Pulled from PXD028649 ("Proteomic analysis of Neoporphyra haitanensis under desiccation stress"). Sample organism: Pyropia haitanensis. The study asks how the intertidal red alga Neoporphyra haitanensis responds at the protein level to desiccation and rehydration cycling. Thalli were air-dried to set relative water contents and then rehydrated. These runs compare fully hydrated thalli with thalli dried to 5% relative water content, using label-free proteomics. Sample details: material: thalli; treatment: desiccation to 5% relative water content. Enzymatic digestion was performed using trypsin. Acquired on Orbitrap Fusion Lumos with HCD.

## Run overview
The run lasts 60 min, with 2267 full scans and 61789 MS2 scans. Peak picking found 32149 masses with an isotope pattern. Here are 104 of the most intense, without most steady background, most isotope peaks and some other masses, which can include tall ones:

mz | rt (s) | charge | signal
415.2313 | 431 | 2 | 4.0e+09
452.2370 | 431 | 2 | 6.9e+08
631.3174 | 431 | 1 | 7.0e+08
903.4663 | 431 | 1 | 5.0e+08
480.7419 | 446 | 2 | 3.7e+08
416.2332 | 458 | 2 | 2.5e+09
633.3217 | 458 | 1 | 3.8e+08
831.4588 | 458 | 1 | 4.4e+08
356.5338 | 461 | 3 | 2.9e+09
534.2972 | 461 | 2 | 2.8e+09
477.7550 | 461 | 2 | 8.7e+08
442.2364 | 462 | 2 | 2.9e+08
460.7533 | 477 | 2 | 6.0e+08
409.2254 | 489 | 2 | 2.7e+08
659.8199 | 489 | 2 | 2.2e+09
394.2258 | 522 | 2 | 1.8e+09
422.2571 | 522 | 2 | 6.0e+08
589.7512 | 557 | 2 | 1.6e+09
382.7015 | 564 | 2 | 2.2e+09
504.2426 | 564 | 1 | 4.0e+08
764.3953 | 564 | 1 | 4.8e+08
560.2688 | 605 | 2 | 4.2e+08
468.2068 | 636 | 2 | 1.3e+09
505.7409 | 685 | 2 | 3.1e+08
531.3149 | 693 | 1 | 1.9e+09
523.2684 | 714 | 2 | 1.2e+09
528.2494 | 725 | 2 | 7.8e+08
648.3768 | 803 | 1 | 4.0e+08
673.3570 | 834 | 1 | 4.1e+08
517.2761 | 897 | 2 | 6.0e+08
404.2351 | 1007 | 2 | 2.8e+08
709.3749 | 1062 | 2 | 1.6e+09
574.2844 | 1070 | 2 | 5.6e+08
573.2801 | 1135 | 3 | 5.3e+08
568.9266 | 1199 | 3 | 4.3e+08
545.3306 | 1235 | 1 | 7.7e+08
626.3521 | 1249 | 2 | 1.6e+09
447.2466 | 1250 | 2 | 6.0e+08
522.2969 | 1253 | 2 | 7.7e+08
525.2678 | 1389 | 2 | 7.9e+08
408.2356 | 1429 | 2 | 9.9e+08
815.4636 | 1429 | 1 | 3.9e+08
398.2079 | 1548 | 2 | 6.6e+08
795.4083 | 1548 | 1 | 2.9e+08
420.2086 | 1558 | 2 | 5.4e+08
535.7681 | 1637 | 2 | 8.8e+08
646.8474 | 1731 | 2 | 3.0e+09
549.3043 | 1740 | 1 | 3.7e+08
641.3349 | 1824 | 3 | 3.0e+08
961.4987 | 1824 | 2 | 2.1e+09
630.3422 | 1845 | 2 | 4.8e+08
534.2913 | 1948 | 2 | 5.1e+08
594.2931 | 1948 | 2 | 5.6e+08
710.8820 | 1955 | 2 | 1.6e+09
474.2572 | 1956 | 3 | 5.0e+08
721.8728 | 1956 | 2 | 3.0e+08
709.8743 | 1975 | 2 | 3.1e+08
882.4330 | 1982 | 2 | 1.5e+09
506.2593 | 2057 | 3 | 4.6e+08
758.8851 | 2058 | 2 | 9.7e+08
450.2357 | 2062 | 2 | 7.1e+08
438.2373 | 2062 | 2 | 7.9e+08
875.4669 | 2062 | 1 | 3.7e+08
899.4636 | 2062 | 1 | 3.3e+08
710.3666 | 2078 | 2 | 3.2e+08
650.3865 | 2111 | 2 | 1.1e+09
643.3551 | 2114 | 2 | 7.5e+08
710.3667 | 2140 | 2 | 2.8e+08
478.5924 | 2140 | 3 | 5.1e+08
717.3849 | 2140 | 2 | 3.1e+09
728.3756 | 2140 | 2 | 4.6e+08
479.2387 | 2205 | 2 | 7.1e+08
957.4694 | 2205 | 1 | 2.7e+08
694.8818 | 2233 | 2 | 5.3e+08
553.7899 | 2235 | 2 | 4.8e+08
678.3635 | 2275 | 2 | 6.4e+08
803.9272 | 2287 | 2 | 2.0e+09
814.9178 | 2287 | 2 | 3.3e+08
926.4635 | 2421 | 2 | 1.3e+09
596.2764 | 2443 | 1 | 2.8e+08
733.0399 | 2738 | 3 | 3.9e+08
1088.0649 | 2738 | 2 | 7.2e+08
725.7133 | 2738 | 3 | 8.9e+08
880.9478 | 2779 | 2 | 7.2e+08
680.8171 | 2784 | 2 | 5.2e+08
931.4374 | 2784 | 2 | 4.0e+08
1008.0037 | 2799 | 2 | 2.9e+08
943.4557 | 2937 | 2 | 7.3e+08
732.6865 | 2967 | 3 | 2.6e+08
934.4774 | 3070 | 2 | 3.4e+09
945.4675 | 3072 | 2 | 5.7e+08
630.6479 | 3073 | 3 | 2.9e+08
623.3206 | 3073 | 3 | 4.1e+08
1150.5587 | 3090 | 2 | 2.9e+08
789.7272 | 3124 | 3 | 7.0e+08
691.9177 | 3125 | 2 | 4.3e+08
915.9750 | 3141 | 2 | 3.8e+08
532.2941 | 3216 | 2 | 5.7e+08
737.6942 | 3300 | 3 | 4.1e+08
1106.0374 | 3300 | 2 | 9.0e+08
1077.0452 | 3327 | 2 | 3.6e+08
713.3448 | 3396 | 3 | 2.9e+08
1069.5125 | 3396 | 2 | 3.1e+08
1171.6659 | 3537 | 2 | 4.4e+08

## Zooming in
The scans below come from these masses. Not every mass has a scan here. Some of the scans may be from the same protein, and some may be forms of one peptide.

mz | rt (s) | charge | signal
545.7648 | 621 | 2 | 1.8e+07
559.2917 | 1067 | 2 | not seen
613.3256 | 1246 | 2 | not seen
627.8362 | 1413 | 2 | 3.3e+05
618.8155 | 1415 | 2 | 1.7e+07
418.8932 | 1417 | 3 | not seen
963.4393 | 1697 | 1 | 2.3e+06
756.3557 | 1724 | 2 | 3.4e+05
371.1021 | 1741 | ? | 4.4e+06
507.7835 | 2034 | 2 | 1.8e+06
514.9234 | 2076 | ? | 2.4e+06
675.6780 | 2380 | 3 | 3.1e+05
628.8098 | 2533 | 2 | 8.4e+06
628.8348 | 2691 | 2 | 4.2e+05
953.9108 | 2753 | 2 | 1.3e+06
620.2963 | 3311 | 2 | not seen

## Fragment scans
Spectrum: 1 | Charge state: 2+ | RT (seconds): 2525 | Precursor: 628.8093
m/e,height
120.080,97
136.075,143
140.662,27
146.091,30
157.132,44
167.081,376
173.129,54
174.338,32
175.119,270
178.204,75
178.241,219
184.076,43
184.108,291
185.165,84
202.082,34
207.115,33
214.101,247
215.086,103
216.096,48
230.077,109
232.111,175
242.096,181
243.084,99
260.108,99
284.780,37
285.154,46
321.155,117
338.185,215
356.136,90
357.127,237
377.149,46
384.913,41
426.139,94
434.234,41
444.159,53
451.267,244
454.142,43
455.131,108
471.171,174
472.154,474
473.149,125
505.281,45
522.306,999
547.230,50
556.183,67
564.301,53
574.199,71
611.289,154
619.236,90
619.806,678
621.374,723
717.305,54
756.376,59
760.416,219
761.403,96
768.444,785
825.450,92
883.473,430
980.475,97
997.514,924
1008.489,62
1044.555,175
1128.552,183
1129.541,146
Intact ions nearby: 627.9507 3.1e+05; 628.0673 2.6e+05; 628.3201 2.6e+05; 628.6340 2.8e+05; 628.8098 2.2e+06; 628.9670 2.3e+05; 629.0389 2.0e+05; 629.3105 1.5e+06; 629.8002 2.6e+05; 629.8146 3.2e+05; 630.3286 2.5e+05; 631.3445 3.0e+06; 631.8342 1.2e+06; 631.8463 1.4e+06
Annotation:
m/z 175.119: y1 +R
m/z 338.185: y2 +Y
m/z 451.267: y3 +L
m/z 522.306: y4 +A
m/z 621.374: y5 +V
m/z 768.444: y6 +F
m/z 883.473: y7 +D
m/z 997.514: y8 +N
m/z 1128.552: y9 +M
m/z 260.108: b2 +QM
m/z 321.155: y2-NH3
m/z 505.281: y4-NH3
m/z 242.096: b2-H2O
m/z 243.084: b2-NH3
m/z 356.136: b3-H2O
m/z 357.127: b3-NH3
m/z 471.171: b4-H2O
m/z 472.154: b4-NH3
m/z 717.305: b6-H2O
m/z 232.111: a2
m/z 619.806: prec-H2O 2+
m/z 202.082: internal ND-CO
m/z 230.077: internal ND
m/z 377.149: internal NDF
m/z 120.080: F immonium
m/z 136.075: Y immonium
Peptide matches:
#1 QMNDFVALYR | secure
From: Uncharacterized protein (I4F81_003352, A0ACC3BRX8, Pyropia yezoensis)

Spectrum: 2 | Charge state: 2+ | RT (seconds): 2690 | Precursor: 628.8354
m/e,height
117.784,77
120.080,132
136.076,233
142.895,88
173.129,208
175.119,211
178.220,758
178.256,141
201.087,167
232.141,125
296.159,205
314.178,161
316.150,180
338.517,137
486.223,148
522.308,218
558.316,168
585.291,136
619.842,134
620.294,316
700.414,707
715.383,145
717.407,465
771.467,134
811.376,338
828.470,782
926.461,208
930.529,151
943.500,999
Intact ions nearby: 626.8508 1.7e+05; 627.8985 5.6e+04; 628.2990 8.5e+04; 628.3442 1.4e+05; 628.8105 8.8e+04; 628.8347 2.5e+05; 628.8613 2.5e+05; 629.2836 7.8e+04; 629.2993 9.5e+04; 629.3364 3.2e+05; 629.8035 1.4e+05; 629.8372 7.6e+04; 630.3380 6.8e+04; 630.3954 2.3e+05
Annotation:
m/z 175.119: y1 +R
m/z 232.141: y2 +G
m/z 700.414: y7
m/z 828.470: y9 +GA
m/z 943.500: y10 +D
m/z 201.087: b2 +[Acetyl]-AS
m/z 486.223: b5 +LDG
m/z 926.461: b10
m/z 296.159: b3-H2O
m/z 316.150: internal SLD
Peptide matches:
#1 [Acetyl]-ASLDGAAANLVGR | secure
From: Uncharacterized protein (I4F81_012246, A0ACC3CIK8, Pyropia yezoensis)

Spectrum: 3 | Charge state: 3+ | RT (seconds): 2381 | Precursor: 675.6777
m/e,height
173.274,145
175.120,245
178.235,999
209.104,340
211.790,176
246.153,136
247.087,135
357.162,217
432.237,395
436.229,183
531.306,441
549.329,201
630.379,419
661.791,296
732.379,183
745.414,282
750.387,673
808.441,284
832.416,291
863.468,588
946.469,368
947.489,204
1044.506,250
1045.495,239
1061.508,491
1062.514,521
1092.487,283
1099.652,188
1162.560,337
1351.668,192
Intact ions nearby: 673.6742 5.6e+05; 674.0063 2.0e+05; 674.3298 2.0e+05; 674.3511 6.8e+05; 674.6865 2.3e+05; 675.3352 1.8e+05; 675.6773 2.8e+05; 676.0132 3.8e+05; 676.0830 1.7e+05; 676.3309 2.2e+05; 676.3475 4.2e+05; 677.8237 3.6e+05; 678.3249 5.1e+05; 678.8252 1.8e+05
Annotation:
m/z 175.120: y1 +R
m/z 246.153: y2 +A
m/z 432.237: y3 +W
m/z 531.306: y4 +V
m/z 630.379: y5 +V
m/z 832.416: y7 +SD
m/z 946.469: y8 +N
m/z 1061.508: y9 +D
m/z 1162.560: y10 +T
m/z 209.104: b2 +AH
m/z 436.229: b4 +VQ
m/z 750.387: b7 +LSN
m/z 863.468: b8 +L
m/z 732.379: b7-H2O
m/z 947.489: b9-NH3
m/z 1062.514: b10-NH3
Peptide matches:
#1 AHVQLSNLTDNSDVVWAR | secure
From: Uncharacterized protein (I4F81_012246, A0ACC3CIK8, Pyropia yezoensis)

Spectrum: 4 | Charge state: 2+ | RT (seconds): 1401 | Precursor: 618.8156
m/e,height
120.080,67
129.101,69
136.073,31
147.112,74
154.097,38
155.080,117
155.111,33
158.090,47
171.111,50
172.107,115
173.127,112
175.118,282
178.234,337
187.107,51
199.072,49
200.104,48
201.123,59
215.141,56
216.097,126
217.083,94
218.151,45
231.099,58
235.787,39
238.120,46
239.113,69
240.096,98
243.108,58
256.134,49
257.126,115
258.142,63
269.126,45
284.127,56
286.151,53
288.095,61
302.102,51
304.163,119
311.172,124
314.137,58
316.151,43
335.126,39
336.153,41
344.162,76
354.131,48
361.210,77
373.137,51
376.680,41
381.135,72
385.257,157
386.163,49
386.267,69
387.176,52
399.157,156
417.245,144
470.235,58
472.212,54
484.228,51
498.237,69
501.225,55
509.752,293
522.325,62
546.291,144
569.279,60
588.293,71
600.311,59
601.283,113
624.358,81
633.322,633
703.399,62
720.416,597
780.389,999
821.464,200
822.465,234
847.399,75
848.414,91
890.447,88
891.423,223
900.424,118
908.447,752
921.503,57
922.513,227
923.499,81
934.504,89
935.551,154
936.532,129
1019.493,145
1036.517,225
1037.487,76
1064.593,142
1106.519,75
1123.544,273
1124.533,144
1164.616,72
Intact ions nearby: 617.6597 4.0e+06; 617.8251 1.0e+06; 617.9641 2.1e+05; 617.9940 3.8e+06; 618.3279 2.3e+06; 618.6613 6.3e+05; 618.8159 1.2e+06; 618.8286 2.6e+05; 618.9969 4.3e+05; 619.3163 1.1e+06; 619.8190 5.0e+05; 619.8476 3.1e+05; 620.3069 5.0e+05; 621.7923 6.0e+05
Annotation:
m/z 175.118: y1 +R
m/z 304.163: y2 +E
m/z 417.245: y3 +I
m/z 546.291: y4 +E
m/z 633.322: y5 +S
m/z 780.389: y6 +F
m/z 908.447: y7 +Q
m/z 1036.517: y8 +Q
m/z 1123.544: y9 +S
m/z 201.123: b2 +LS
m/z 158.090: y1-NH3
m/z 286.151: y2-H2O
m/z 890.447: y7-H2O
m/z 891.423: y7-NH3
m/z 1019.493: y8-NH3
m/z 509.752: y8-H2O 2+
m/z 1106.519: y9-NH3
m/z 311.172: b3-H2O
m/z 173.127: a2
m/z 199.072: internal SE-H2O
m/z 216.097: internal SQ
m/z 217.083: internal SE
m/z 257.126: internal QQ
m/z 120.080: F immonium
Peptide matches:
#1 LSQQFSEIER | secure
From: Uncharacterized protein (I4F81_003352, A0ACC3BRX8, Pyropia yezoensis)

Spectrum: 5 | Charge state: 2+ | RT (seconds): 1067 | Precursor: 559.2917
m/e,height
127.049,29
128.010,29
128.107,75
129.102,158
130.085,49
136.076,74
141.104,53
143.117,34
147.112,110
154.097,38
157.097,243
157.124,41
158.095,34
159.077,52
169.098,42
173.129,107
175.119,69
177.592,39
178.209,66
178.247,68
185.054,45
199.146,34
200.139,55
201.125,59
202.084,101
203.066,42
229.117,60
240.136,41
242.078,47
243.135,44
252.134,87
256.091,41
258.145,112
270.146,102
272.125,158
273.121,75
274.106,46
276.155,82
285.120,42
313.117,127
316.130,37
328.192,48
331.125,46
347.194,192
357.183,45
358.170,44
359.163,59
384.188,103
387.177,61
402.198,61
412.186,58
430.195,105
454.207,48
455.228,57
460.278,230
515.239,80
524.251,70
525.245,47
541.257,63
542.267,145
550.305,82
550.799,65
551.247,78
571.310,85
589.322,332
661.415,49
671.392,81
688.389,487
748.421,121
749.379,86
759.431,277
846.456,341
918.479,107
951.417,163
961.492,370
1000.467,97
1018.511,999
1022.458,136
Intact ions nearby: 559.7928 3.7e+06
Annotation:
m/z 147.112: y1 +K
m/z 276.155: y2 +E
m/z 347.194: y3 +A
m/z 460.278: y4 +L
m/z 589.322: y5 +E
m/z 688.389: y6 +V
m/z 759.431: y7 +A
m/z 846.456: y8 +S
m/z 961.492: y9 +D
m/z 1018.511: y10 +G
m/z 157.097: b2 +VG
m/z 272.125: b3 +D
m/z 359.163: b4 +S
m/z 430.195: b5 +A
m/z 130.085: y1-NH3
m/z 258.145: y2-H2O
m/z 571.310: y5-H2O
m/z 412.186: b5-H2O
m/z 129.102: a2
m/z 402.198: a5
m/z 159.077: internal SA
m/z 201.125: internal VE-CO
m/z 203.066: internal DS
m/z 229.117: internal VE
m/z 243.135: internal EL
m/z 274.106: internal DSA
m/z 331.125: internal GDSA
Peptide matches:
#1 VGDSAVELAEK | secure
From: Uncharacterized protein (I4F81_006651, A0ACC3C2B5, Pyropia yezoensis)

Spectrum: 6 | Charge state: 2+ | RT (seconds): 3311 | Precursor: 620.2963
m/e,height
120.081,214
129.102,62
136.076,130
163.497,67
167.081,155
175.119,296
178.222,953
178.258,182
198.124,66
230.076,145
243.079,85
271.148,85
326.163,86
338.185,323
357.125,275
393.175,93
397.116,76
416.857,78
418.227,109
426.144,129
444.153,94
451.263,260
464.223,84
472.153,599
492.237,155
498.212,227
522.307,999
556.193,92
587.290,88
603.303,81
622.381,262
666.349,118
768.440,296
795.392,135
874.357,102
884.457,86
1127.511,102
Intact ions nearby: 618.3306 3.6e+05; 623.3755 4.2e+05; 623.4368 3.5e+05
Compared with scan 1, this peptide measures about 17.03 Da lighter. The peaks in common include that scan's y1, y2, y3, y4 and y6. Shifted by that mass: scan 1's b2 to 243.079.
Annotation:
m/z 175.119: y1 +R
m/z 338.185: y2 +Y
m/z 451.263: y3 +L
m/z 522.307: y4 +A
m/z 768.440: y6 +FV
m/z 243.079: b2 +[Gln->pyro-Glu]-QM
m/z 357.125: b3 +N
m/z 472.153: b4 +D
m/z 444.153: a4
m/z 230.076: internal ND
m/z 120.081: F immonium
m/z 136.076: Y immonium
Peptide matches:
#1 [Gln->pyro-Glu]-QMNDFVALYR | secure
From: Uncharacterized protein (I4F81_003352, A0ACC3BRX8, Pyropia yezoensis)

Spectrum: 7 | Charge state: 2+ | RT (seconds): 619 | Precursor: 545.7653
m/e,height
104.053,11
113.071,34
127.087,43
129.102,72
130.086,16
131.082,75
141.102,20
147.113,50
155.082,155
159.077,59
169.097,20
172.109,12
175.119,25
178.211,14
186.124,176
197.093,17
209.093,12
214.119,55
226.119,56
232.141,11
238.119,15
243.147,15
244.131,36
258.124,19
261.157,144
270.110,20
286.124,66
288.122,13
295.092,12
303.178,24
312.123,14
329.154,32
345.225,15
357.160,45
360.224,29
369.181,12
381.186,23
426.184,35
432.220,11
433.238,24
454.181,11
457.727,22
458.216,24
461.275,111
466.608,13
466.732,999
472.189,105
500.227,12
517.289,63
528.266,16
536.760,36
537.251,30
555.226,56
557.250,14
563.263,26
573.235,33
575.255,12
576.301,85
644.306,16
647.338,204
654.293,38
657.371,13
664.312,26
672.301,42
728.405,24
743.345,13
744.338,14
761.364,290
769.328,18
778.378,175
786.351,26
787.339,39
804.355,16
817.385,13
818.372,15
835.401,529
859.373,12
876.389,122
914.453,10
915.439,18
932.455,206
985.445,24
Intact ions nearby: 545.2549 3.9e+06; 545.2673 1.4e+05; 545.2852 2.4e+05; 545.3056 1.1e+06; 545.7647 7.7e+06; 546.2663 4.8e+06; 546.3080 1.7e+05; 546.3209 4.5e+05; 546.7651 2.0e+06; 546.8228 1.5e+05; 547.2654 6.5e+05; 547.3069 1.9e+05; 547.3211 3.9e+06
Annotation:
m/z 147.113: y1 +K
m/z 261.157: y2 +N
m/z 360.224: y3 +V
m/z 461.275: y4 +T
m/z 576.301: y5 +D
m/z 647.338: y6 +A
m/z 778.378: y7 +M
m/z 835.401: y8 +G
m/z 932.455: y9 +P
m/z 466.732: y9 2+
m/z 159.077: b2 +GT
m/z 129.102: y1-H2O
m/z 130.086: y1-NH3
m/z 243.147: y2-H2O
m/z 244.131: y2-NH3
m/z 817.385: y8-H2O
m/z 818.372: y8-NH3
m/z 457.727: y9-H2O 2+
m/z 458.216: y9-NH3 2+
m/z 238.119: b3-H2O
m/z 426.184: b5-H2O
m/z 131.082: a2
m/z 536.760: prec-H2O 2+
m/z 537.251: prec-NH3 2+
m/z 127.087: internal PG-CO
m/z 155.082: internal PG
m/z 186.124: internal VN-CO
m/z 214.119: internal VN
m/z 270.110: internal ADT-H2O
m/z 286.124: internal PGM
m/z 288.122: internal ADT
m/z 357.160: internal PGMA
m/z 472.189: internal PGMAD
m/z 573.235: internal PGMADT
m/z 104.053: M immonium
Peptide matches:
#1 GTPGMADTVNK | secure
From: Uncharacterized protein (I4F81_003352, A0ACC3BRX8, Pyropia yezoensis)

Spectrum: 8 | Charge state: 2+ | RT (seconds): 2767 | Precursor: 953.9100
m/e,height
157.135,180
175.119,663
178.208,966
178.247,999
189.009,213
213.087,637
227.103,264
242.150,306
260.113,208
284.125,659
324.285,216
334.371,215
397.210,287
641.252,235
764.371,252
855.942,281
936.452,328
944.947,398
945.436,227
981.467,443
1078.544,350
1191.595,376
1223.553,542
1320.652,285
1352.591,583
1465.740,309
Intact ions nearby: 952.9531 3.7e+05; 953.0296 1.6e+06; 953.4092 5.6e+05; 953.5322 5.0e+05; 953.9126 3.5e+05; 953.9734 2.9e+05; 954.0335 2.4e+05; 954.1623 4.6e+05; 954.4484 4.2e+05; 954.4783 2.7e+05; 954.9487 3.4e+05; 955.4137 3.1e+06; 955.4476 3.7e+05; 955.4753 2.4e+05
Annotation: none
Peptide matches: unassigned

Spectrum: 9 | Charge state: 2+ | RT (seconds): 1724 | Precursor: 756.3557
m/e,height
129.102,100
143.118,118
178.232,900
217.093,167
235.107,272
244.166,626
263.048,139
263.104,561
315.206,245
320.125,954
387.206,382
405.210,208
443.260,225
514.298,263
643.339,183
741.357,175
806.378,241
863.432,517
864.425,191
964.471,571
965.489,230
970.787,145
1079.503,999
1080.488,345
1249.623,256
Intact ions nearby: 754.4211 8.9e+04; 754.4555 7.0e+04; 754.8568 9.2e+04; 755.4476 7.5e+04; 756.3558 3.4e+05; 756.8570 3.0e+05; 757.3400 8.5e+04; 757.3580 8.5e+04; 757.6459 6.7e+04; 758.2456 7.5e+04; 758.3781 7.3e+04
Annotation:
m/z 244.166: y2 +PK
m/z 315.206: y3 +A
m/z 443.260: y5 +GA
m/z 514.298: y6 +A
m/z 643.339: y7 +E
m/z 863.432: y9 +GY
m/z 964.471: y10 +T
m/z 1079.503: y11 +D
m/z 1249.623: y13 +GL
m/z 263.104: b2 +FD
m/z 320.125: b3 +G
m/z 129.102: y1-H2O
m/z 235.107: a2
Peptide matches:
#1 FDGLDTGYEAGAAPK | secure
From: Uncharacterized protein (I4F81_005392, A0ACC3BY80, Pyropia yezoensis)

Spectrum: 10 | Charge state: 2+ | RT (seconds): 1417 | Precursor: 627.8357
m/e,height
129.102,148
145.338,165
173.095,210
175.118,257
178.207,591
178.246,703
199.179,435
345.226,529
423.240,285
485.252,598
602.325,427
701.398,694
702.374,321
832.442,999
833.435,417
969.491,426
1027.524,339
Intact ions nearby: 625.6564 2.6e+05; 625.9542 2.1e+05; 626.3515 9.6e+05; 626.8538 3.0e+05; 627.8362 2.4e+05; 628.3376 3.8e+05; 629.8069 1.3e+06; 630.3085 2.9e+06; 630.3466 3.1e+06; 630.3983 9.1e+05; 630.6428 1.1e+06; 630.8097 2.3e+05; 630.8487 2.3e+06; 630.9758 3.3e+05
Annotation:
m/z 175.118: y1 +R
m/z 345.226: y3 +GL
m/z 602.325: y6 +AAN[Deamidated]
m/z 701.398: y7 +V
m/z 832.442: y8 +M
m/z 969.491: y9 +H
m/z 485.252: y9 2+
m/z 173.095: b2 +TA
m/z 423.240: b4 +LH
Peptide matches:
#1 TALHMVAAN[Deamidated]GLR | secure
From: Uncharacterized protein (I4F81_006651, A0ACC3C2B5, Pyropia yezoensis)

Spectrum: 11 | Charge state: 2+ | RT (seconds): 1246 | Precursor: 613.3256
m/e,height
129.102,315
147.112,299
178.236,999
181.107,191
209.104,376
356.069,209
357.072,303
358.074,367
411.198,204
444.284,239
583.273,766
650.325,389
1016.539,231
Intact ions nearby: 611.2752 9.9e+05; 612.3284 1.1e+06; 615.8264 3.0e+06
Annotation:
m/z 147.112: y1 +K
m/z 444.284: y4 +PTV
m/z 1016.539: y10
m/z 209.104: b2 +HA
m/z 650.325: b7
m/z 129.102: y1-H2O
m/z 181.107: a2
Peptide matches:
#1 HAGVDAVMPTVK picked at isotope +1 | probable
From: Uncharacterized protein (I4F81_012246, A0ACC3CIK8, Pyropia yezoensis)

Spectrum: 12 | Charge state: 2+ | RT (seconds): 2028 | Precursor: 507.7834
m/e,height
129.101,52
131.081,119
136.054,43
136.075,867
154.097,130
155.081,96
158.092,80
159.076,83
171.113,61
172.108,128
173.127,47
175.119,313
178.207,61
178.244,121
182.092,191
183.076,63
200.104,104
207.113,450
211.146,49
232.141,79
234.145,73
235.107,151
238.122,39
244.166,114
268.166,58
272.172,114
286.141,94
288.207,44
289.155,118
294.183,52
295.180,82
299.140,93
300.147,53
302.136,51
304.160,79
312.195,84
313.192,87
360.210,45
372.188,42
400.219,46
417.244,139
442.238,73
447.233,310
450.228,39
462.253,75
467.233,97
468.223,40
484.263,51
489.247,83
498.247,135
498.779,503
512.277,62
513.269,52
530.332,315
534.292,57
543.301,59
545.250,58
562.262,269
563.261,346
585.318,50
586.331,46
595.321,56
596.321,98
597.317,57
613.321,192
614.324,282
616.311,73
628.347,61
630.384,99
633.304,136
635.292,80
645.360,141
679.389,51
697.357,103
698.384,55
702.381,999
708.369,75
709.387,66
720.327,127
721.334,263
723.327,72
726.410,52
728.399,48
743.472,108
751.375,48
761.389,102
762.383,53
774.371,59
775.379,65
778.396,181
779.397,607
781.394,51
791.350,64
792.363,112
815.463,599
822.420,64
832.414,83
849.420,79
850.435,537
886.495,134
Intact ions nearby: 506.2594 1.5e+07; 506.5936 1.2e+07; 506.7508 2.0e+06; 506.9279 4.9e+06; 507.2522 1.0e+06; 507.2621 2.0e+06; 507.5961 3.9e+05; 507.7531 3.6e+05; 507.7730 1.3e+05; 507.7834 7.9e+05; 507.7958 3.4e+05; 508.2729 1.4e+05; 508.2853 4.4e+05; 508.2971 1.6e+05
Annotation:
m/z 175.119: y1 +R
m/z 304.160: y2 +E
m/z 417.244: y3 +L
m/z 530.332: y4 +L
m/z 645.360: y5 +D
m/z 702.381: y6 +G
m/z 815.463: y7 +I
m/z 886.495: y8 +A
m/z 200.104: b2 +QA
m/z 313.192: b3 +I
m/z 158.092: y1-NH3
m/z 400.219: y3-NH3
m/z 182.092: b2-H2O
m/z 183.076: b2-NH3
m/z 295.180: b3-H2O
m/z 467.233: b5-H2O
m/z 172.108: a2
m/z 498.779: prec-H2O 2+
m/z 286.141: internal IGD
Peptide matches:
#1 QAIGDLLER | secure
From: Uncharacterized protein (I4F81_006651, A0ACC3C2B5, Pyropia yezoensis)
Probable co-eluting peptide: TPITEAIASADSQGR (3+, m/z 506.26): y2 232.141, b3 312.195, y4 447.233, y5 562.262, b6 613.321, y7 720.327, b7 726.410

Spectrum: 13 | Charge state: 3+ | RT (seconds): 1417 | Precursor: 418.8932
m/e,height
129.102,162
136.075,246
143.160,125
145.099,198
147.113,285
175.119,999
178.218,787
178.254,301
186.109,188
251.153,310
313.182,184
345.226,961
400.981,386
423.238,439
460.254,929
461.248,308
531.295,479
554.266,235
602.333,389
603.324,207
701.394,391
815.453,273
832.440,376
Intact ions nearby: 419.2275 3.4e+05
The same neutral mass as scan 10, at another charge and at about the same time. Shared peaks include that scan's b4, y1, y3, y6, y7 and y8.
Annotation:
m/z 175.119: y1 +R
m/z 345.226: y3 +GL
m/z 460.254: y4 +N[Deamidated]
m/z 531.295: y5 +A
m/z 602.333: y6 +A
m/z 701.394: y7 +V
m/z 832.440: y8 +M
m/z 423.238: b4
m/z 554.266: b5 +M
m/z 145.099: a2
m/z 251.153: internal LH
Peptide matches:
#1 TALHMVAAN[Deamidated]GLR | secure
From: Uncharacterized protein (I4F81_006651, A0ACC3C2B5, Pyropia yezoensis)

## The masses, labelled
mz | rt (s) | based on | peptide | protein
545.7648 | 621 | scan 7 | GTPGMADTVNK | Uncharacterized protein (A0ACC3BRX8)
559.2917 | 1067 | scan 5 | VGDSAVELAEK | Uncharacterized protein (A0ACC3C2B5)
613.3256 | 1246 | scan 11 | HAGVDAVMPTVK picked at isotope +1 | Uncharacterized protein (A0ACC3CIK8)
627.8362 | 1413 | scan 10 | TALHMVAAN[Deamidated]GLR | Uncharacterized protein (A0ACC3C2B5)
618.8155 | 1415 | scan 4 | LSQQFSEIER | Uncharacterized protein (A0ACC3BRX8)
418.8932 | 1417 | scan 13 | TALHMVAAN[Deamidated]GLR | Uncharacterized protein (A0ACC3C2B5)
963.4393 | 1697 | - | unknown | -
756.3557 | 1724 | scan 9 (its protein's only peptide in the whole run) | FDGLDTGYEAGAAPK | Uncharacterized protein (A0ACC3BY80) (rests on one peptide)
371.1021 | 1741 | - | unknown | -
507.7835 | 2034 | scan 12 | QAIGDLLER | Uncharacterized protein (A0ACC3C2B5)
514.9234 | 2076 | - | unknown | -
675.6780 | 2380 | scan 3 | AHVQLSNLTDNSDVVWAR | Uncharacterized protein (A0ACC3CIK8)
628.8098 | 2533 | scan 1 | QMNDFVALYR | Uncharacterized protein (A0ACC3BRX8)
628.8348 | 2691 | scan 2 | [Acetyl]-ASLDGAAANLVGR | Uncharacterized protein (A0ACC3CIK8)
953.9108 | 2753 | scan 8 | unknown | -
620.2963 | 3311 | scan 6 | [Gln->pyro-Glu]-QMNDFVALYR | Uncharacterized protein (A0ACC3BRX8)

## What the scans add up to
- Scans 1, 4, 6 and 7: 3 peptides of Uncharacterized protein (I4F81_003352, A0ACC3BRX8, Pyropia yezoensis). These scans cover residues 170-180, 184-193 and 235-244 of its 250 residues.
- Scans 2, 3 and 11: 3 peptides of Uncharacterized protein (I4F81_012246, A0ACC3CIK8, Pyropia yezoensis). These scans cover residues 2-14, 52-69 and 349-360 of its 730 residues.
- Scans 5, 10, 12 and 13: 3 peptides of Uncharacterized protein (I4F81_006651, A0ACC3C2B5, Pyropia yezoensis). These scans cover residues 167-187 and 230-240 of its 348 residues.